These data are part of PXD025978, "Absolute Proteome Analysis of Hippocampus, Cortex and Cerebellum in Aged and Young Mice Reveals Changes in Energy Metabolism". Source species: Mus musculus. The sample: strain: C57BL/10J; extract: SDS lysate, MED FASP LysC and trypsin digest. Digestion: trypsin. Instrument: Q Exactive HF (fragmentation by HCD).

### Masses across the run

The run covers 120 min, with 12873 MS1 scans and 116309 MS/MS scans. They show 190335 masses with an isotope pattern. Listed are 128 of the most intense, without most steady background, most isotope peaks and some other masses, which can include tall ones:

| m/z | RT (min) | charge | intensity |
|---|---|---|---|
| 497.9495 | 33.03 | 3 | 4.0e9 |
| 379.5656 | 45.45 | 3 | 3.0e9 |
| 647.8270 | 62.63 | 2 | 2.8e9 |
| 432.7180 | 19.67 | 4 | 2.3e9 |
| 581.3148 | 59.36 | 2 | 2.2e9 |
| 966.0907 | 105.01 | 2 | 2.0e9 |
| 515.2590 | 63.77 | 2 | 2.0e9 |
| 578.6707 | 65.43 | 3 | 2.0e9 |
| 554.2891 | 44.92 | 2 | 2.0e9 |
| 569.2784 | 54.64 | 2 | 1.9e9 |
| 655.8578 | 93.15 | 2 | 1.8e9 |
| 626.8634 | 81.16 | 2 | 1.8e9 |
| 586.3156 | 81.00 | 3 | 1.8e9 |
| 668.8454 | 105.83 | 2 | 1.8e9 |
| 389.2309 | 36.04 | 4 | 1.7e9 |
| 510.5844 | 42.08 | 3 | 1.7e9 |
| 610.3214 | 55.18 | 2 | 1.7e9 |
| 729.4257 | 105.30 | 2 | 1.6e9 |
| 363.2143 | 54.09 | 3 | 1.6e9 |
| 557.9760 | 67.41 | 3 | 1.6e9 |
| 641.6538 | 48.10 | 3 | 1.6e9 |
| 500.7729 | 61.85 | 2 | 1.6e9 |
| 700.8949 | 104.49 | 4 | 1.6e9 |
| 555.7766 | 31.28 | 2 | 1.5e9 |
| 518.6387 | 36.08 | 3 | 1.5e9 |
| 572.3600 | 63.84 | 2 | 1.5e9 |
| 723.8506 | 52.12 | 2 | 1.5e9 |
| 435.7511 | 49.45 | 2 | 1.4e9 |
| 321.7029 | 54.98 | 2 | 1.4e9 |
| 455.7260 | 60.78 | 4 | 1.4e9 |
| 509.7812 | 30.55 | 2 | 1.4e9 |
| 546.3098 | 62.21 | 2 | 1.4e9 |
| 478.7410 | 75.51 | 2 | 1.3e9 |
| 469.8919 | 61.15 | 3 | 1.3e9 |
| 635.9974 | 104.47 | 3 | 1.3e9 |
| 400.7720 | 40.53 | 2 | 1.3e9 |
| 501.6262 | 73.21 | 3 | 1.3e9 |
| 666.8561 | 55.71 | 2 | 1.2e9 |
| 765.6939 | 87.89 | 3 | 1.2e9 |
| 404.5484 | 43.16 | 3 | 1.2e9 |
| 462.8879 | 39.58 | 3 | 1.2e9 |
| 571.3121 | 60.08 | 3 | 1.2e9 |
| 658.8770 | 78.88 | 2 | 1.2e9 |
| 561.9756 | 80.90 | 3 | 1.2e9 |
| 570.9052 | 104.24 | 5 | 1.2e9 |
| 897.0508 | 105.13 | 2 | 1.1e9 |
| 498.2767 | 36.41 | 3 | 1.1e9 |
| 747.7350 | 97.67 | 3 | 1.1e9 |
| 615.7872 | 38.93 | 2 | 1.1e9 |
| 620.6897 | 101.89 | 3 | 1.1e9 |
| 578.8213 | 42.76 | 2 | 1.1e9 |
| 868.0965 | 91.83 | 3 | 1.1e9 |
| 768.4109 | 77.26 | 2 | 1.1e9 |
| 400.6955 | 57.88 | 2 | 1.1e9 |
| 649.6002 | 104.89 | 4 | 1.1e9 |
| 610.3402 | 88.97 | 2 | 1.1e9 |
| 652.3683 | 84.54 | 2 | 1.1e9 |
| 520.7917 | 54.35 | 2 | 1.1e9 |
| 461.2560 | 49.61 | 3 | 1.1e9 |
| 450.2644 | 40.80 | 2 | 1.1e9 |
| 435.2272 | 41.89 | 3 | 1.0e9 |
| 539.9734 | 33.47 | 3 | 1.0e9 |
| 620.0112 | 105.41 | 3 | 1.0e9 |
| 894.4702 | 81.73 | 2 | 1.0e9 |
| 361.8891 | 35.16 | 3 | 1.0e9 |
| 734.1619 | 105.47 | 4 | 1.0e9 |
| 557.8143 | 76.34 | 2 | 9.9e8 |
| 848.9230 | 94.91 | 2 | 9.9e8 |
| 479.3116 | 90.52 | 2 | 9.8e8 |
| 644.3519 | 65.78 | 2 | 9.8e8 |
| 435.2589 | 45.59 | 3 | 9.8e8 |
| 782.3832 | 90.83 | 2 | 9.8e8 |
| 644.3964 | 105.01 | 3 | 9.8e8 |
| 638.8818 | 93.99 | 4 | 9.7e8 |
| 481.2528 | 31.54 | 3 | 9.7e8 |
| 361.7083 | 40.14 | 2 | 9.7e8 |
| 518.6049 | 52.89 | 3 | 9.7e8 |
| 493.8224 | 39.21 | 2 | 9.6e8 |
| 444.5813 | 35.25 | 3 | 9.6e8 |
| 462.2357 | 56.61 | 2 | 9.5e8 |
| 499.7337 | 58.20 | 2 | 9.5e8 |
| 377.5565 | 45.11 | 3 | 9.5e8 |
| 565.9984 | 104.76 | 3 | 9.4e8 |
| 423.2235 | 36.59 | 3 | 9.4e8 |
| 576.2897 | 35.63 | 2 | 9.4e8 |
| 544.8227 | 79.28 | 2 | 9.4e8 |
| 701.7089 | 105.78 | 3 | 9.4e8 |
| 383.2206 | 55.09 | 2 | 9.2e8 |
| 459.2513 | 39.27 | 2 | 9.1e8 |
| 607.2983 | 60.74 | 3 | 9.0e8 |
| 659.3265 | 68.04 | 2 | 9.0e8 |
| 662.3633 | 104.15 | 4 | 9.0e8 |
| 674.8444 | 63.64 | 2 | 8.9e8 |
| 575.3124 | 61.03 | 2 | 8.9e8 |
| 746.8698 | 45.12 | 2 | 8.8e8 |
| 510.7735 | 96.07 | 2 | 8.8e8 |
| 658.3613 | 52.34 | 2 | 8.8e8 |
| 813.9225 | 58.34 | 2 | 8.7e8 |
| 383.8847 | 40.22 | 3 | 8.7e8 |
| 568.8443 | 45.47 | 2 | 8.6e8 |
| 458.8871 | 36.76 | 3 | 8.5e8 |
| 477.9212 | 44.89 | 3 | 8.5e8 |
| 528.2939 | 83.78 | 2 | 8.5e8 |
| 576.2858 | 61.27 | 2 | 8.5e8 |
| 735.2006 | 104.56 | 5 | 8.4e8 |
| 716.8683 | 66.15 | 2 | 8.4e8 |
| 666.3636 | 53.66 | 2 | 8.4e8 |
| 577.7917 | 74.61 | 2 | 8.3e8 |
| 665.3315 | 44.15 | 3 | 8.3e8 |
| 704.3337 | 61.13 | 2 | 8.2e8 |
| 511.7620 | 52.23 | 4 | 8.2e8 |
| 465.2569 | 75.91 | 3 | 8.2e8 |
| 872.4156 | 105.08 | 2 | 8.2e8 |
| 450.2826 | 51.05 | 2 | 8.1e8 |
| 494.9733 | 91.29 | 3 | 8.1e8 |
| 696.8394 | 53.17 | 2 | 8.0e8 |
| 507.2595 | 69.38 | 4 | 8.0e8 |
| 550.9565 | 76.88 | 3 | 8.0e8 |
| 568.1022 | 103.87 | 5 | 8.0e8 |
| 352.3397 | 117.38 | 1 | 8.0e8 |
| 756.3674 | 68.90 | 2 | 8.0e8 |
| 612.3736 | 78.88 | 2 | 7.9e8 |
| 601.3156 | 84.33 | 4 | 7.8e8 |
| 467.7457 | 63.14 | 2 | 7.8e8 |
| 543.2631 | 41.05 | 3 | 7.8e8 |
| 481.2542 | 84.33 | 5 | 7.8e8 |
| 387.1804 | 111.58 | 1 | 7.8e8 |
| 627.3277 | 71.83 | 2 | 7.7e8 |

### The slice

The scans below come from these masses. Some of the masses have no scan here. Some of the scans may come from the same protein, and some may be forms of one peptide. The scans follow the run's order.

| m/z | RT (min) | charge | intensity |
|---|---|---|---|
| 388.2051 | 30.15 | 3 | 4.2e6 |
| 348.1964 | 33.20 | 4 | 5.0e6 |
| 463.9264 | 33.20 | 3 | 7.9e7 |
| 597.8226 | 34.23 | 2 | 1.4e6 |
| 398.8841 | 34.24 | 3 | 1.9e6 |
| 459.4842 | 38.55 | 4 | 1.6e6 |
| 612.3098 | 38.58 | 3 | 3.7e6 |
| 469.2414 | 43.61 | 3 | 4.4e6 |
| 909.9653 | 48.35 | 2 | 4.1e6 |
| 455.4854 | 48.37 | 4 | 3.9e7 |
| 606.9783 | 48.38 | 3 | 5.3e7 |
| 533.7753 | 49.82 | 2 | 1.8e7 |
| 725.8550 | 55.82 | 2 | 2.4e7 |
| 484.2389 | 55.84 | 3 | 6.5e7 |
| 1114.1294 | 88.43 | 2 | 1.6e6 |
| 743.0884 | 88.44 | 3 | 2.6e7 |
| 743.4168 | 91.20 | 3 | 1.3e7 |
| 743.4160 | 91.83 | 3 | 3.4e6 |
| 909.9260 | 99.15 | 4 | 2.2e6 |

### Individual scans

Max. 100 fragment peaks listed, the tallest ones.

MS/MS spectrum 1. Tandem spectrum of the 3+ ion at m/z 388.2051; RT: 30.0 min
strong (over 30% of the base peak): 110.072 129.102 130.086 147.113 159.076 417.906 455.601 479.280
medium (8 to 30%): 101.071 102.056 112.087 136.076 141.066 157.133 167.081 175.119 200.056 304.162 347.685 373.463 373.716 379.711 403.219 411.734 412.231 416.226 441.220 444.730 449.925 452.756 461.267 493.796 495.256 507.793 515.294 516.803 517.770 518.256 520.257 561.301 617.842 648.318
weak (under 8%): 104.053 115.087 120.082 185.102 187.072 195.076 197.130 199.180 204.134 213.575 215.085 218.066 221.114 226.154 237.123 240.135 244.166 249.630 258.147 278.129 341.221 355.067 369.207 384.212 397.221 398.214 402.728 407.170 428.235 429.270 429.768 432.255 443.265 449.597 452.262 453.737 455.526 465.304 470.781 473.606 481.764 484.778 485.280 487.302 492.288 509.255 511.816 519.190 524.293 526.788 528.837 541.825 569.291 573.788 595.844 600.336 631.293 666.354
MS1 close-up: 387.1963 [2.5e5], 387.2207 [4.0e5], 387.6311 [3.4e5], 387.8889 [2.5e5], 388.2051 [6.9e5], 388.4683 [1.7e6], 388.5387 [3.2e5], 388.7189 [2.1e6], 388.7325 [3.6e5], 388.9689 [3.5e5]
Putative IDs:
* RGTTVQLECR 90%
Protein: Neurofascin (Nfasc, Q810U3)
What each peak is:
ion	m/z
Q immonium	101.07
E immonium	102.06
R-NH3 immonium	112.09
y1	175.12
b5++	258.15
y2	278.13
b4-H2O	398.21
y3	407.17
b4	416.23
a5	487.30
b5	515.29
y4	520.26
y5-NH3	631.29
y5	648.32

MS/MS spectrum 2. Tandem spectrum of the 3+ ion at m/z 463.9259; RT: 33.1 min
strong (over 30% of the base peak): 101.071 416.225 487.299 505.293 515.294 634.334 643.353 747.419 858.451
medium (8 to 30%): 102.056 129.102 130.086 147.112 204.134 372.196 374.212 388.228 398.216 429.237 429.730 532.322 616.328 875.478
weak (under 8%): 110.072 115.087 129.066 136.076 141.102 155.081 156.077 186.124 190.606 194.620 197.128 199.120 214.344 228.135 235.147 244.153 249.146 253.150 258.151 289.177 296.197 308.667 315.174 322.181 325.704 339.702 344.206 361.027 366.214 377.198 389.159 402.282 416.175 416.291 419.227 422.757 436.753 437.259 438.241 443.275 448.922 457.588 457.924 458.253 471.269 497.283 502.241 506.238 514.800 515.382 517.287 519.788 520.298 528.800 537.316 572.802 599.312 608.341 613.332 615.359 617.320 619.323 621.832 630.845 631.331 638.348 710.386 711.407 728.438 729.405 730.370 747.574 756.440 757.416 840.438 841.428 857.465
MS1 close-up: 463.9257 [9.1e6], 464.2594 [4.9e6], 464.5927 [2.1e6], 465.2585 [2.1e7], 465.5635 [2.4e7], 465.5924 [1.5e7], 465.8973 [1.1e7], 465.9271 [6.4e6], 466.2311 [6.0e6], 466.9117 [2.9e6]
Compared with scan 1, this peptide measures about 227.16 Da heavier. The peaks in common include scan 1's b4, b5 and b5++. Moved by the same mass: scan 1's y1 to 402.28 (y3 here), y2 to 505.29 (y4 here), y3 to 634.33 (y5 here), y4 to 747.42 (y6 here), y5 to 875.48 (y7 here).
Putative IDs:
* RGTTVQLECRVK 99%
Protein: Neurofascin (Nfasc, Q810U3)
What each peak is:
ion	m/z
Q immonium	101.07
E immonium	102.06
y1-H2O	129.10
y1-NH3	130.09
y1	147.11
int(VQ)	228.14
b5-H2O++	249.15
y4++	253.15
b5++	258.15
y5-H2O++	308.67
b3	315.17
b6++	322.18
y6++	374.21
a4	388.23
int(ECR)	389.16
b4-H2O	398.22
y3	402.28
b4	416.23
y7-H2O++	429.24
y7-NH3++	429.73
y7++	438.24
precursor-H2O+++	457.92
precursor-NH3+++	458.25
a5	487.30
b5-H2O	497.28
int(LECR)	502.24
y4	505.29
b5	515.29
b10++	572.80
b11-H2O++	613.33
a6	615.36
y5-H2O	616.33
y5	634.33
b6	643.35
a7	728.44
y6-H2O	729.41
y6	747.42
b7	756.44
y7-H2O	857.47
y7-NH3	858.45
y7	875.48

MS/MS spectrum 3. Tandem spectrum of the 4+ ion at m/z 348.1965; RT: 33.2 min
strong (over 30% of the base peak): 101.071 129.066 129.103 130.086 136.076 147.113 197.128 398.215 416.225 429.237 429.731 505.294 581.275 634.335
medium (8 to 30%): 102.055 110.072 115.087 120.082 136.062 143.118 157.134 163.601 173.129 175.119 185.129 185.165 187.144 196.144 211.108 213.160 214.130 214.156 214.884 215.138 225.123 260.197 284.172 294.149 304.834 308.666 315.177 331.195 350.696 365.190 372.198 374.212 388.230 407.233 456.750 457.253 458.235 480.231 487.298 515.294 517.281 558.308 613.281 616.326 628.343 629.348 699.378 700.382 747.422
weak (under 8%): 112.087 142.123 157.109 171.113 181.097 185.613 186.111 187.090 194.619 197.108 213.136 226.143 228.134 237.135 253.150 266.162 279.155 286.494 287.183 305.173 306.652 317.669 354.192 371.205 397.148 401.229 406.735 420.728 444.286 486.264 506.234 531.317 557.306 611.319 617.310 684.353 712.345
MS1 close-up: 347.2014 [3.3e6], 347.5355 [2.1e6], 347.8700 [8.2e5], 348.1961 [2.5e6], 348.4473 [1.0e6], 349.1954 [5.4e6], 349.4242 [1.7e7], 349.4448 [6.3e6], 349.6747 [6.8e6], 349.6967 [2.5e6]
The same neutral mass as scan 2, in a different charge state and at about the same time. The peaks in common include that scan's b4, b5, y1, y4, y4++, y5, y6 and y6++.
Putative IDs:
* RGTTVQLECRVK 99%
Protein: Neurofascin (Nfasc, Q810U3)
What each peak is:
ion	m/z
Q immonium	101.07
E immonium	102.06
R-NH3 immonium	112.09
y1-H2O	129.10
y1-NH3	130.09
y1	147.11
b2	214.13
y4++	253.15
a3	287.18
y5-H2O++	308.67
b3	315.18
y5++	317.67
y6++	374.21
a4	388.23
b4-H2O	398.22
b4	416.23
y7-H2O++	429.24
y7-NH3++	429.73
a5	487.30
y4	505.29
b5	515.29
y5-H2O	616.33
y5-NH3	617.31
y5	634.34
y6	747.42
Likely interfering peptide: GAVLAAVSSHK (3+), giving b2 129.07, b3 228.13, y2 284.17, y3 371.21, y4 458.24, y5 557.31, y6 628.34, y7 699.38

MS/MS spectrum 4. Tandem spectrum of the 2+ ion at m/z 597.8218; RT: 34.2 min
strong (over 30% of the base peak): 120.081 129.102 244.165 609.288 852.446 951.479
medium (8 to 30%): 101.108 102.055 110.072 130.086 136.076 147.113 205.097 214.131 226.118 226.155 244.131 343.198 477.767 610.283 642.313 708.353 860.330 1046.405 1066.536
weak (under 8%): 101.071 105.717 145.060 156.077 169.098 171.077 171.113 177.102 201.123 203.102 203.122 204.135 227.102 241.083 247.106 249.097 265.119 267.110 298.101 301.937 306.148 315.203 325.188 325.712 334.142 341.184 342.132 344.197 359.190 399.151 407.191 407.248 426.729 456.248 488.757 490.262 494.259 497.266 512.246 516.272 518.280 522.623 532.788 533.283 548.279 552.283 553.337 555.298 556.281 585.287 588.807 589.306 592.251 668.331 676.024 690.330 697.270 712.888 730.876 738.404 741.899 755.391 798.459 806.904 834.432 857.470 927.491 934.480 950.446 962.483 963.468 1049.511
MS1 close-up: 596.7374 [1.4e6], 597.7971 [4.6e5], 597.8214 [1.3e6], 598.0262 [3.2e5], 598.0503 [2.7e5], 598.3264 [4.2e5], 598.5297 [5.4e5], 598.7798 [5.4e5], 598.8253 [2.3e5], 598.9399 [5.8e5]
Putative IDs:
* KDVPLGPEDPK 99%
Protein: Neurofascin (Nfasc, Q810U3)
What each peak is:
ion	m/z
a1	101.11
E immonium	102.06
y1-H2O	129.10
y1-NH3	130.09
y1	147.11
int(LG)	171.11
b2-H2O	226.12
y2-H2O	226.16
b2-NH3	227.10
b2	244.13
y2	244.17
a3	315.20
b3-H2O	325.19
y3-H2O	341.18
int(PED)	342.13
b3	343.20
y3	359.19
int(GPED)	399.15
y8++	426.73
int(PLGPE)	494.26
b5	553.34
y5	585.29
precursor-H2O++	588.81
precursor-NH3++	589.31
int(PLGPED)	609.29
y6	642.31
y7	755.39
y8-H2O	834.43
y8	852.45
y9-NH3	934.48
b9	951.48
y10-NH3	1049.51
y10	1066.54

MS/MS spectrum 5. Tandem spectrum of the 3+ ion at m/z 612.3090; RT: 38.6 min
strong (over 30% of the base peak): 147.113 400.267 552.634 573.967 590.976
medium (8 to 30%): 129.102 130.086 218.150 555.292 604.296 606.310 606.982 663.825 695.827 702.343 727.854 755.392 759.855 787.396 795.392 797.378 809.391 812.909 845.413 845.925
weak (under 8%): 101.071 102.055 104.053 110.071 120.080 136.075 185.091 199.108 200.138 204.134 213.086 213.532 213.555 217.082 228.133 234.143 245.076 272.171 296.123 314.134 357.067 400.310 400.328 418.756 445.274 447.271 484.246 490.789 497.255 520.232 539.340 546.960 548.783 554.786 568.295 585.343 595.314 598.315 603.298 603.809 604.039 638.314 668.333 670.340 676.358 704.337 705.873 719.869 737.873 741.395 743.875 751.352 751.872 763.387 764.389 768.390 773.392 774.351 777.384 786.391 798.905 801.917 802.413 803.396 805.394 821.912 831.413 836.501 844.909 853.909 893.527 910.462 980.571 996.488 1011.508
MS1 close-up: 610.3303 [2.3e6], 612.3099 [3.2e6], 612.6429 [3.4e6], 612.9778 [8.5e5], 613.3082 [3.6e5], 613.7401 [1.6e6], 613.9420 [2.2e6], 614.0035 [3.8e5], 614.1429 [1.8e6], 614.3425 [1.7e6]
Putative IDs:
* DPTRIYRM[Oxidation]PEDQVAK 99%
Protein: Neurofascin (Nfasc, Q810U3)
What each peak is:
ion	m/z
Q immonium	101.07
E immonium	102.06
M immonium	104.05
y1-H2O	129.10
y1-NH3	130.09
Y immonium	136.08
y1	147.11
a2	185.09
y2-H2O	200.14
b2	213.09
y2	218.15
b3-H2O	296.12
b3	314.13
y4	445.27
y14+++	573.97
precursor-CH4SO+++	590.98
precursor-H2O+++	606.31
b10++	638.31
b11++	695.83
b12-NH3++	751.35
b12++	759.86
y7-H2O	768.39
y7	786.39
y13-NH3++	803.40
b13++	809.39
b14++	844.91
b14++ isotope	845.41

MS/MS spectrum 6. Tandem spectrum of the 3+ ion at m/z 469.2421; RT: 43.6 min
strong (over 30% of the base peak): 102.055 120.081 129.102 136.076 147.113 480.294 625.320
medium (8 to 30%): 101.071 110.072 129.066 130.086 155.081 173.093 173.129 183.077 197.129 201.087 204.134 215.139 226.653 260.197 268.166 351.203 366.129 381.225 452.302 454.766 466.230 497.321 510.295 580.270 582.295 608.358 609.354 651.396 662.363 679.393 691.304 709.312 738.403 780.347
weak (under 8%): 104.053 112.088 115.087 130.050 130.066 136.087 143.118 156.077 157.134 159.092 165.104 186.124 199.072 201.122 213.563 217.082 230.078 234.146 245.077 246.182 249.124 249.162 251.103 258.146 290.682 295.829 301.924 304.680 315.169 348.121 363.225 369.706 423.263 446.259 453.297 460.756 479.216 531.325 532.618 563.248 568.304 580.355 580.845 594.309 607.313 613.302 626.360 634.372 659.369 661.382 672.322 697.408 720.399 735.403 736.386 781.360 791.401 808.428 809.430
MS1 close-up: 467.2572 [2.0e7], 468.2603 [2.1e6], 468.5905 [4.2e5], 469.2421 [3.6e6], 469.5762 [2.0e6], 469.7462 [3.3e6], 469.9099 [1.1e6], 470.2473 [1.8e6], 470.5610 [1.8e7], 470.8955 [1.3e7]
Putative IDs:
* EIRVQAENDFGK 99%
Protein: Neurofascin (Nfasc, Q810U3)
What each peak is:
ion	m/z
Q immonium	101.07
a1	102.06
R-NH3 immonium	112.09
F immonium	120.08
y1-H2O	129.10
y1-NH3	130.09
y1	147.11
y2-H2O	186.12
y2	204.13
a2	215.14
b5-H2O++	304.68
y3	351.20
b3-H2O	381.23
y4	466.23
b4-H2O	480.29
int(IRVQ)	497.32
y5-NH3	563.25
y5	580.27
y10++	582.30
b5-H2O	608.36
b5	626.36
b6-H2O	679.39
y6-H2O	691.30
b6	697.41
y6	709.31
y7	780.35
b7-H2O	808.43

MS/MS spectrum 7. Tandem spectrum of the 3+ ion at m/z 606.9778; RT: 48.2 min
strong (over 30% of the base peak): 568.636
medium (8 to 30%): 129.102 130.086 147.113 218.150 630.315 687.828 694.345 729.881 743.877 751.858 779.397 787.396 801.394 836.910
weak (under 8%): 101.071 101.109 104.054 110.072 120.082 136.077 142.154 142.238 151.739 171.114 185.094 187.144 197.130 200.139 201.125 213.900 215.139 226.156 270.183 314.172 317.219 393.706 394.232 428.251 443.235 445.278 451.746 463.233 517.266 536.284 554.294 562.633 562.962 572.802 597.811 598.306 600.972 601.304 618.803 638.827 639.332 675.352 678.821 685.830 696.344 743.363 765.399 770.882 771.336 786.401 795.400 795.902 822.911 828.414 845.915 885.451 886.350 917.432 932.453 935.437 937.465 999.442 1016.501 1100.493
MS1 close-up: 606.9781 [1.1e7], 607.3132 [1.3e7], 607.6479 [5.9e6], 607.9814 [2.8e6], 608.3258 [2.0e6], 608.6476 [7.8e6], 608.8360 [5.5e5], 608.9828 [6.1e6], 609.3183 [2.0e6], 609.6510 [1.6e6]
Compared with scan 5, this peptide measures about 15.99 Da lighter. Recurring here: scan 5's y1, y2, y4 and y7. Shifted by that mass, divided by the ion's charge: scan 5's b10++ to 630.32, b11++ to 687.83, b12++ to 751.86, b13++ to 801.39, b14++ to 836.91.
Putative IDs:
* DPTRIYRMPEDQVAK 99%
Protein: Neurofascin (Nfasc, Q810U3)
What each peak is:
ion	m/z
Q immonium	101.07
K immonium	101.11
M immonium	104.05
y1-H2O	129.10
y1-NH3	130.09
Y immonium	136.08
y1	147.11
int(VA)	171.11
a2	185.09
y2-H2O	200.14
y2-NH3	201.13
y2	218.15
y3	317.22
y7++	393.71
y4-NH3	428.25
b7-NH3++	443.24
y4	445.28
b7++	451.75
b8++	517.27
y13+++	536.28
y14+++	568.64
precursor-H2O+++	600.97
precursor-NH3+++	601.30
y10++	618.80
b10++	630.32
y11++	675.35
b11-H2O++	678.82
b11++	687.83
b12++	751.86
y7	786.40
b13++	801.39
b14++	836.91
b7-NH3	885.45
y8	917.43
b8-NH3	1016.50

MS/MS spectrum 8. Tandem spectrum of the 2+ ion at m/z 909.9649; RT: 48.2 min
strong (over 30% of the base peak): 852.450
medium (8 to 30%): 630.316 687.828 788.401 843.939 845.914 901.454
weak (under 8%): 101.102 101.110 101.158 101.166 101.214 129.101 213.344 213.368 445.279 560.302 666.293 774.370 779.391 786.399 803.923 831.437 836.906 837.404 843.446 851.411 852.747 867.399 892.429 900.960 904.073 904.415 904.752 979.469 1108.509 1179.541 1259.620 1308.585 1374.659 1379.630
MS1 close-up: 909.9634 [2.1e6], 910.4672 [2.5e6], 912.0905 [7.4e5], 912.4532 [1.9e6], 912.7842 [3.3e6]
The same neutral mass as scan 7, at another charge and at about the same time. The peaks in common include scan 7's b10++, b11++, b14++, y4 and y7.
Putative IDs:
* DPTRIYRMPEDQVAK 90%
Protein: Neurofascin (Nfasc, Q810U3)
What each peak is:
ion	m/z
y1-H2O	129.10
y4	445.28
y5	560.30
b10++	630.32
b11++	687.83
y7	786.40
y13++	803.92
b14++	836.91
y14-H2O++	843.45
y14-NH3++	843.94
y14++	852.45
precursor-H2O++	900.96
precursor-NH3++	901.45
b10	1259.62
b11	1374.66

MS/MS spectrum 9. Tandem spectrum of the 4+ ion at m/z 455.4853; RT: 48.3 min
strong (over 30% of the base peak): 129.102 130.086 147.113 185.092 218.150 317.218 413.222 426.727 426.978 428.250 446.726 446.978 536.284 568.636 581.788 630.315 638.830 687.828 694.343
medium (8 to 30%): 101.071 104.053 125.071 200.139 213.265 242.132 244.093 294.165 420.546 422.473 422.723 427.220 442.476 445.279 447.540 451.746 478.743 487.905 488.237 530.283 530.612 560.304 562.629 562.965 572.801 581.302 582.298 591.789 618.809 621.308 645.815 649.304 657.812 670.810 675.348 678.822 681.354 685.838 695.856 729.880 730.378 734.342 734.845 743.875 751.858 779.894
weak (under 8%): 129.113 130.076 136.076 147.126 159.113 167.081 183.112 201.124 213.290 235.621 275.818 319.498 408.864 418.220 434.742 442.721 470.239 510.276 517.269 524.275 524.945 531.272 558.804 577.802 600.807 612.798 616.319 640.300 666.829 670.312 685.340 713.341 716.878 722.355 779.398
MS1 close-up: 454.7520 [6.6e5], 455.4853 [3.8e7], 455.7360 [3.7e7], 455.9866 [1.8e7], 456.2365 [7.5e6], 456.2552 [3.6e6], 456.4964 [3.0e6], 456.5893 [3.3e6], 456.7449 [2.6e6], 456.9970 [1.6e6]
The same neutral mass as scan 7, in a different charge state and at about the same time. The peaks in common include scan 7's y1, y2, y3, y4, y10++, y11++, y13+++ and y14+++.
Putative IDs:
* DPTRIYRMPEDQVAK 99%
Protein: Neurofascin (Nfasc, Q810U3)
What each peak is:
ion	m/z
Q immonium	101.07
M immonium	104.05
y1-H2O	129.10
R immonium	129.11
y1-NH3	130.09
Y immonium	136.08
y1	147.11
y3++	159.11
a2	185.09
y2-H2O	200.14
y2-NH3	201.12
y2	218.15
b4++	235.62
int(DQ)	244.09
y3	317.22
b10+++	420.55
y14++++	426.73
y14++++ isotope	426.98
y4-NH3	428.25
y4	445.28
b7++	451.75
b4	470.24
b8++	517.27
y13+++	536.28
y5	560.30
y14+++	568.64
y10++	618.81
b10-H2O++	621.31
b10++	630.32
y11-NH3++	666.83
y11++	675.35
b11-H2O++	678.82
b11++	687.83
b12++	751.86

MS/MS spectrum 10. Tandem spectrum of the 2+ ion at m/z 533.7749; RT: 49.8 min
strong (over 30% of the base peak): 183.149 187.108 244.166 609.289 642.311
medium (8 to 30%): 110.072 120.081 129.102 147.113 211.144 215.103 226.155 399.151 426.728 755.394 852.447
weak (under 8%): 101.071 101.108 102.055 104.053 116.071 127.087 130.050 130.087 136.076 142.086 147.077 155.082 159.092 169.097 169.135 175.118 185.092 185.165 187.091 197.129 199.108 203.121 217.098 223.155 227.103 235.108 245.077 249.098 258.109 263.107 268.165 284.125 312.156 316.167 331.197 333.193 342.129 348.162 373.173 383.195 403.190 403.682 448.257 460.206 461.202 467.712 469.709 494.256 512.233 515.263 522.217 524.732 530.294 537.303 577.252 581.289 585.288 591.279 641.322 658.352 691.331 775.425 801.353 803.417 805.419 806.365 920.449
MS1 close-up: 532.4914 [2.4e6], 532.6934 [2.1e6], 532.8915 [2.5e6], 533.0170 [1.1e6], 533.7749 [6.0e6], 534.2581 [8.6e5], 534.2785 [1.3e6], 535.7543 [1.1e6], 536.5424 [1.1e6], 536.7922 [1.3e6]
Against scan 4, this peptide measures about 128.09 Da lighter. The peaks in common include scan 4's y1, y2, y5, y6, y7, y8 and y8++. Shifted by that mass: scan 4's b3 to 215.10 (b2 here).
Putative IDs:
* DVPLGPEDPK 99%
Protein: Neurofascin (Nfasc, Q810U3)
What each peak is:
ion	m/z
K immonium	101.11
E immonium	102.06
int(GP-CO)	127.09
y1-H2O	129.10
y1-NH3	130.09
y1	147.11
int(GP)	155.08
int(VP-CO)	169.14
int(PL-CO)	183.15
a2	187.11
int(VP)	197.13
int(PE-CO)	199.11
int(PL)	211.14
b2	215.10
y2-H2O	226.16
int(PE)	227.10
y2	244.17
int(ED)	245.08
int(PLG)	268.17
int(GPE)	284.13
b3	312.16
int(PED)	342.13
int(GPED)	399.15
y8++	426.73
y5	585.29
int(PLGPED)	609.29
y6	642.31
y7	755.39
y8	852.45

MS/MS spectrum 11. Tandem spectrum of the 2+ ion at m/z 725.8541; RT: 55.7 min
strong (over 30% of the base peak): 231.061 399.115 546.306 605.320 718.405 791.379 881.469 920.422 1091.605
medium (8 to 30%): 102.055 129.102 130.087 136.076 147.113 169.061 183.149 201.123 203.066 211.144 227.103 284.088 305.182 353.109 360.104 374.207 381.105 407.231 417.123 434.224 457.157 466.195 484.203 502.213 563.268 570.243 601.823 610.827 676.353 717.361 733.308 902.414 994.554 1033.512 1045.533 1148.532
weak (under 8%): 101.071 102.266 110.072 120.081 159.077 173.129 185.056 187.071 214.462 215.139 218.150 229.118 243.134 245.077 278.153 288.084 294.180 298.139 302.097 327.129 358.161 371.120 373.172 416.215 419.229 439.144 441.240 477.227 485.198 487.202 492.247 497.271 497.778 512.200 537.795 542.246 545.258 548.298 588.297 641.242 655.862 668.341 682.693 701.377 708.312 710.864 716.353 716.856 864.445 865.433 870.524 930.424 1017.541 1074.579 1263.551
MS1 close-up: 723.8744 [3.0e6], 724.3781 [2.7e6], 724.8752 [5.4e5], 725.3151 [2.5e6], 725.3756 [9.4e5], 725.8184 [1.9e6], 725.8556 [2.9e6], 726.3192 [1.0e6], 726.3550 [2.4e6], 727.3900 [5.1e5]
Putative IDs:
* DDEPLYIGNRMK 99%
Protein: Neurofascin (Nfasc, Q810U3)
What each peak is:
ion	m/z
E immonium	102.06
y1-H2O	129.10
y1-NH3	130.09
Y immonium	136.08
y1	147.11
int(PL-CO)	183.15
a2	203.07
int(PL)	211.14
int(EP)	227.10
b2	231.06
int(DE)	245.08
y2	278.15
b3	360.10
int(PLY)	374.21
b4-H2O	439.14
y7++	441.24
b4	457.16
y8++	497.78
y9-NH3++	537.80
a5	542.25
y9++	546.31
y4	548.30
b5	570.24
y5-NH3	588.30
y10-H2O++	601.82
y5	605.32
y10++	610.83
y11++	668.34
y6-NH3	701.38
precursor-H2O++	716.86
precursor-H2O++ isotope	717.36
y6	718.41
b6	733.31
y7-NH3	864.45
y7	881.47
y8	994.55
y9-NH3	1074.58
y9	1091.61
Likely interfering peptide: EGDDIEDIEESAK (2+), giving b2 187.07, y2 218.15, b3 302.10, y3 305.18, b4 417.12, y4 434.22, y5 563.27, y6 676.35, y7 791.38, y8 920.42, y9 1033.51, y10 1148.53

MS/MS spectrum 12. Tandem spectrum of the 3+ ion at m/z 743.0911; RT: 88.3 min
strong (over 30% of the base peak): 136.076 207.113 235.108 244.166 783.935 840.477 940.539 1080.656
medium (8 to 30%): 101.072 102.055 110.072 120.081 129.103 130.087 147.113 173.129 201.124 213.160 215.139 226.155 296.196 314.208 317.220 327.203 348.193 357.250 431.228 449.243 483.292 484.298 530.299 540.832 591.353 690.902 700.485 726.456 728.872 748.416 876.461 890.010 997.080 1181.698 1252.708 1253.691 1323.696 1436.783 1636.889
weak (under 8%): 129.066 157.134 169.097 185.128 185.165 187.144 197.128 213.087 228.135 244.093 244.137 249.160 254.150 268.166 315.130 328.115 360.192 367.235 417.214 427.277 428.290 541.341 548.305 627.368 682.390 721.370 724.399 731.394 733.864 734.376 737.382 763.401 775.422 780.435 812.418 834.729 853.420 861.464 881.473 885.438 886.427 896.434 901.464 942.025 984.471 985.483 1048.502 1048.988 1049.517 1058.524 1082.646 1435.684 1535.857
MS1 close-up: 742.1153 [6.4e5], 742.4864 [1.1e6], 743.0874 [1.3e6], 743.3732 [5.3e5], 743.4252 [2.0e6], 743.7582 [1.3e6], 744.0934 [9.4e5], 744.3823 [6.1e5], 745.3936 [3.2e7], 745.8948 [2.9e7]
Putative IDs:
* AYLTVLADQATPTNRLAALPK 99%
Protein: Neurofascin (Nfasc, Q810U3)
What each peak is:
ion	m/z
Q immonium	101.07
y1-H2O	129.10
y1-NH3	130.09
Y immonium	136.08
y1	147.11
int(LA-CO)	157.13
int(TV-CO)	173.13
int(LA)	185.13
int(VL-CO)	185.17
int(LT-CO)	187.14
int(LT-H2O)	197.13
int(TV)	201.12
a2	207.11
int(VL)	213.16
int(LT)	215.14
y2-H2O	226.16
b2	235.11
int(DQ)	244.09
y2	244.17
int(LTV-H2O)	296.20
int(LTV)	314.21
int(ADQ)	315.13
b3	348.19
y3	357.25
y4	428.29
b4-H2O	431.23
b4	449.24
b5-H2O	530.30
y10++	540.83
b5	548.31
y11++	591.35
y13-NH3++	682.39
y13++	690.90
y14++	748.42
y15-NH3++	775.42
y15++	783.94
y16++	840.48
y17++	890.01
y18++	940.54
y19++	997.08
y10	1080.66
y11	1181.70

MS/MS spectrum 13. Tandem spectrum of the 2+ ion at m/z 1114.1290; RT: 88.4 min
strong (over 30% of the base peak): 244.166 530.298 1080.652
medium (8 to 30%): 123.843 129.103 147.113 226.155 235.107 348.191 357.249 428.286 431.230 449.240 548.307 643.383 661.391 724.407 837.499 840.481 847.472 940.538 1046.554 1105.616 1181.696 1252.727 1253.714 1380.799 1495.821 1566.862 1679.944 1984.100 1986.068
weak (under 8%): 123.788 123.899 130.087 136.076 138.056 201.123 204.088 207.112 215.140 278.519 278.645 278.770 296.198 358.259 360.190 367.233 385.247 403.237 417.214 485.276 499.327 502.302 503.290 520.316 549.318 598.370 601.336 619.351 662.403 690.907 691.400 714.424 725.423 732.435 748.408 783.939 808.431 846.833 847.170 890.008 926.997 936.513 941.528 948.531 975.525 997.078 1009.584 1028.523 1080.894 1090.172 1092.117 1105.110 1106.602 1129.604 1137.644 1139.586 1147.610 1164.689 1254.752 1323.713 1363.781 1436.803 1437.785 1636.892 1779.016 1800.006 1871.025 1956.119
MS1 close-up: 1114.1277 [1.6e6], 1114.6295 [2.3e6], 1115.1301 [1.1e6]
Same neutral mass as scan 12, at another charge and at about the same time. Shared peaks include scan 12's y11, y13++, y14++, y15++, y16++, y17++, y18++ and y19++.
Putative IDs:
* AYLTVLADQATPTNRLAALPK 99%
Protein: Neurofascin (Nfasc, Q810U3)
What each peak is:
ion	m/z
y1-H2O	129.10
y1-NH3	130.09
Y immonium	136.08
y1	147.11
int(TV)	201.12
a2	207.11
int(LT)	215.14
y2-H2O	226.16
b2	235.11
y2	244.17
b3	348.19
y3	357.25
int(TVLA)	385.25
y4	428.29
b4-H2O	431.23
b4	449.24
y5	499.33
a5	520.32
b5-H2O	530.30
b5	548.31
b6-H2O	643.38
b6	661.39
y13++	690.91
b7-H2O	714.42
b7	732.44
y14++	748.41
y15++	783.94
b15++	808.43
y16++	840.48
b8	847.47
y17++	890.01
b18-H2O++	927.00
y18++	940.54
b9	975.53
y19++	997.08
b10-H2O	1028.52
b10	1046.55
y10	1080.65
precursor-H2O++	1105.11
precursor-NH3++	1105.62
b11-H2O	1129.60
b11	1147.61
y11-NH3	1164.69
y11	1181.70
y12	1252.73
y13-NH3	1363.78
y13	1380.80
y14	1495.82
y15	1566.86
y16	1679.94
y17	1779.02
b18	1871.03
b19	1984.10

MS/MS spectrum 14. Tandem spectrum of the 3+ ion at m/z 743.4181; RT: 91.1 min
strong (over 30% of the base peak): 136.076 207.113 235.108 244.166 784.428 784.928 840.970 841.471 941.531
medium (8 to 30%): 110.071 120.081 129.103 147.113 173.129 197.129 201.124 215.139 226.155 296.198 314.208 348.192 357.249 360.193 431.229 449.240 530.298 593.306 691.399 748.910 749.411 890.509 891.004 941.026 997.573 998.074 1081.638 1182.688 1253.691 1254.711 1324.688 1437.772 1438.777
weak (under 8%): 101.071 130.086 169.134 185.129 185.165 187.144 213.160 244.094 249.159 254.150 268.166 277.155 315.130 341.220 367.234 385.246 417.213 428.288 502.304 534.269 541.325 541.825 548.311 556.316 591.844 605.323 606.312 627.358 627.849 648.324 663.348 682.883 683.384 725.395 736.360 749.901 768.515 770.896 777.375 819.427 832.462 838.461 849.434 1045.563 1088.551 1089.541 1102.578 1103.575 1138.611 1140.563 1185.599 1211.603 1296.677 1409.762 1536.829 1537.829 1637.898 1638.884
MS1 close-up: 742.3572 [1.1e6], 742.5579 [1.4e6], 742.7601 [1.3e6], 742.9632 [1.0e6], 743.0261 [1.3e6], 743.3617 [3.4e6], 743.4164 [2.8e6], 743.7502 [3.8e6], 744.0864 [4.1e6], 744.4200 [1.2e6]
Against scan 12, this peptide measures about 0.98 Da heavier. The peaks in common include scan 12's b2, b3, b4, b5, y1, y2, y3 and y4. Moved by the same mass, divided by the ion's charge: that scan's y10 to 1081.64, y10++ to 541.33, y11 to 1182.69, y11++ to 591.84, y13++ to 691.40.
Putative IDs:
* AYLTVLADQATPTN[Deamidated]RLAALPK 95%
Protein: Neurofascin (Nfasc, Q810U3)
What each peak is:
ion	m/z
Q immonium	101.07
y1-H2O	129.10
y1-NH3	130.09
Y immonium	136.08
y1	147.11
int(TV-CO)	173.13
int(LA)	185.13
int(VL-CO)	185.17
int(LT-CO)	187.14
int(LT-H2O)	197.13
int(TV)	201.12
a2	207.11
int(VL)	213.16
int(LT)	215.14
y2-H2O	226.16
b2	235.11
int(DQ)	244.09
y2	244.17
int(YL-CO)	249.16
int(YL)	277.16
int(LTV-H2O)	296.20
int(LTV)	314.21
int(ADQ)	315.13
b3	348.19
y3	357.25
int(TVLA)	385.25
y4	428.29
b4-H2O	431.23
b4	449.24
b5-H2O	530.30
y10++	541.33
y10++ isotope	541.83
b5	548.31
y11++	591.84
y12++	627.36
y13-NH3++	682.88
y13-NH3++ isotope	683.38
y13++	691.40
y14++	748.91
y14++ isotope	749.41
y7	768.52
y15++	784.43
y15++ isotope	784.93
y16-NH3++	832.46
y16++	840.97
y16++ isotope	841.47
y17++	890.51
y17++ isotope	891.00
y18++	941.03
y18++ isotope	941.53
y19++	997.57
y19++ isotope	998.07
y10	1081.64
y11	1182.69

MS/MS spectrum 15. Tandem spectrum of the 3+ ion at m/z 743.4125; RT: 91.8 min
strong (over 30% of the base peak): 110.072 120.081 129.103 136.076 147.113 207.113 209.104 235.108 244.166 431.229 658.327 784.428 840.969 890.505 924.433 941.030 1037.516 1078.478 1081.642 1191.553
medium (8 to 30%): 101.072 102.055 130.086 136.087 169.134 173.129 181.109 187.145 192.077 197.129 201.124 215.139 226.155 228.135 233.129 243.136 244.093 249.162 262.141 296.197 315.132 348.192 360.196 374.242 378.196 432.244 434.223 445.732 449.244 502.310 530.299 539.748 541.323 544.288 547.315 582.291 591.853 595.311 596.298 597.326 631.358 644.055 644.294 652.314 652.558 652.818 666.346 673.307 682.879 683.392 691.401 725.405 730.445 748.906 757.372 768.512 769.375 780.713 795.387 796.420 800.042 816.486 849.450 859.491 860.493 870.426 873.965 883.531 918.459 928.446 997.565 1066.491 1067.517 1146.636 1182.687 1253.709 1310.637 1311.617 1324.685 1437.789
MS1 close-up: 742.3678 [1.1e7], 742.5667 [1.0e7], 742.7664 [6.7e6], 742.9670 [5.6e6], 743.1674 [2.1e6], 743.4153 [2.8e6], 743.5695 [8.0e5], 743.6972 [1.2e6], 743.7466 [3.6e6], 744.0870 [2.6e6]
Same precursor as scan 14. Recurring here: scan 14's y11++, y13++, y14++, y15++, y16++, y17++, y18++ and y19++.
Putative IDs:
* AYLTVLADQATPTN[Deamidated]RLAALPK 98%
Protein: Neurofascin (Nfasc, Q810U3)
What each peak is:
ion	m/z
Q immonium	101.07
y1-H2O	129.10
y1-NH3	130.09
Y immonium	136.08
y1	147.11
a2	207.11
y2-H2O	226.16
b2	235.11
y2	244.17
int(ADQ)	315.13
b3	348.19
b4-H2O	431.23
b4	449.24
b5-H2O	530.30
y10++	541.32
y11++	591.85
y13-NH3++	682.88
y13++	691.40
y14++	748.91
y7	768.51
y15++	784.43
y16++	840.97
y8	883.53
y17++	890.51
y18++	941.03
y19++	997.57
y10	1081.64
y11	1182.69
y12	1253.71

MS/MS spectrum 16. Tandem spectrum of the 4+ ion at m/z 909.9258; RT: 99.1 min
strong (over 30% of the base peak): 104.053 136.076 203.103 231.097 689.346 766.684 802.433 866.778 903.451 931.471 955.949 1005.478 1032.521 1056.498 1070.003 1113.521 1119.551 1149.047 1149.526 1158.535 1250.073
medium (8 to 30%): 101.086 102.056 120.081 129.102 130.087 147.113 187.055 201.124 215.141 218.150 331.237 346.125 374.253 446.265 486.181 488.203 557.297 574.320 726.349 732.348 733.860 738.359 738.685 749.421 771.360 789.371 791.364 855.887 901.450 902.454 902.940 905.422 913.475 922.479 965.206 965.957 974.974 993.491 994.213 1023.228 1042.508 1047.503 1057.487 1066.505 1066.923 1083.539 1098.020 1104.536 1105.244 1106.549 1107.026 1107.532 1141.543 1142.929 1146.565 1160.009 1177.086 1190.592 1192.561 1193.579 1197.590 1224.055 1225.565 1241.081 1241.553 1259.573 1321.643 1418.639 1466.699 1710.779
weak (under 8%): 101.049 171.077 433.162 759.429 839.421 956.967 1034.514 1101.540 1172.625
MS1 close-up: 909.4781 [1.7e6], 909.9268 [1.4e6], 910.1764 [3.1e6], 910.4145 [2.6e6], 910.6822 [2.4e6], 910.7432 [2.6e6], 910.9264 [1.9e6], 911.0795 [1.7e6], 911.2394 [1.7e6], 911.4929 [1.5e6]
Putative IDs:
* KEDDSLTIFGVAERDQGSYTCMASTELDQDLAK 99%
Protein: Neurofascin (Nfasc, Q810U3)
What each peak is:
ion	m/z
E immonium	102.06
M immonium	104.05
F immonium	120.08
y1-H2O	129.10
y1-NH3	130.09
Y immonium	136.08
y1	147.11
y2-NH3	201.12
int(LT)	215.14
y2	218.15
y3	331.24
y4	446.27
b4	488.20
y5-NH3	557.30
y5	574.32
y6	689.35
b20+++	738.36
b7-H2O	771.36
b7	789.37
y7	802.43
b8	902.45
b16++	902.94
precursor-H2O++++	905.42
y8-H2O	913.48
y8	931.47
b18-H2O++	965.96
b18++	974.97
y9	1032.52
b19-H2O++	1047.50
b19++	1056.50
b20-H2O++	1098.02
y10-H2O	1101.54
b10	1106.55
b20++	1107.03
y10	1119.55
b21-H2O++	1149.53
b21++	1158.54
y11	1190.59
b22++	1224.06
b23++	1259.57
y12	1321.64
y27-NH3++	1466.70
Likely interfering peptide: TEDSASEVTVEDSGESLEDLMARMK (3+), giving b2 231.10, b3 346.13, y6 749.42, y8 993.49, y15 1710.78

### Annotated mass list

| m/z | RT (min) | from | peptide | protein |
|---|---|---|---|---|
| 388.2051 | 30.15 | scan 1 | RGTTVQLECR | Nfasc |
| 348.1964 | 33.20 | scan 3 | RGTTVQLECRVK | Nfasc |
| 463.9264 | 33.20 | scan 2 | RGTTVQLECRVK | Nfasc |
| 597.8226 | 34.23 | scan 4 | KDVPLGPEDPK | Nfasc |
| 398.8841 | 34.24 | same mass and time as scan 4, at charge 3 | KDVPLGPEDPK | Nfasc |
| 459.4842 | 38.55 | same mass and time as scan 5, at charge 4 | DPTRIYRM[Oxidation]PEDQVAK | Nfasc |
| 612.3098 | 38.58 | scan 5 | DPTRIYRM[Oxidation]PEDQVAK | Nfasc |
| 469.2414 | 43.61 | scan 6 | EIRVQAENDFGK | Nfasc |
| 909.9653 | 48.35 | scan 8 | DPTRIYRMPEDQVAK | Nfasc |
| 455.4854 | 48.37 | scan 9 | DPTRIYRMPEDQVAK | Nfasc |
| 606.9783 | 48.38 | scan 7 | DPTRIYRMPEDQVAK | Nfasc |
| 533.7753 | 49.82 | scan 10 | DVPLGPEDPK | Nfasc |
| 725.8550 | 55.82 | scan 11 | DDEPLYIGNRMK | Nfasc |
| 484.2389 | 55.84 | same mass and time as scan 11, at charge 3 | DDEPLYIGNRMK | Nfasc |
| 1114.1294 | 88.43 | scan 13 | AYLTVLADQATPTNRLAALPK | Nfasc |
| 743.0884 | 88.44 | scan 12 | AYLTVLADQATPTNRLAALPK | Nfasc |
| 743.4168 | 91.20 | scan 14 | AYLTVLADQATPTN[Deamidated]RLAALPK | Nfasc |
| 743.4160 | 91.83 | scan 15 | AYLTVLADQATPTN[Deamidated]RLAALPK | Nfasc |
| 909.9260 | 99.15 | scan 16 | KEDDSLTIFGVAERDQGSYTCMASTELDQDLAK | Nfasc |

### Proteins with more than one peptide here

- Scans 1, 2, 3, 4, 5, 6, 7, 8, 9, 10, 11, 12, 13, 14, 15 and 16: 9 peptides of Neurofascin (Nfasc, Q810U3). These scans cover residues 520-546, 560-625, 798-809 and 1145-1155 of its 1240 residues.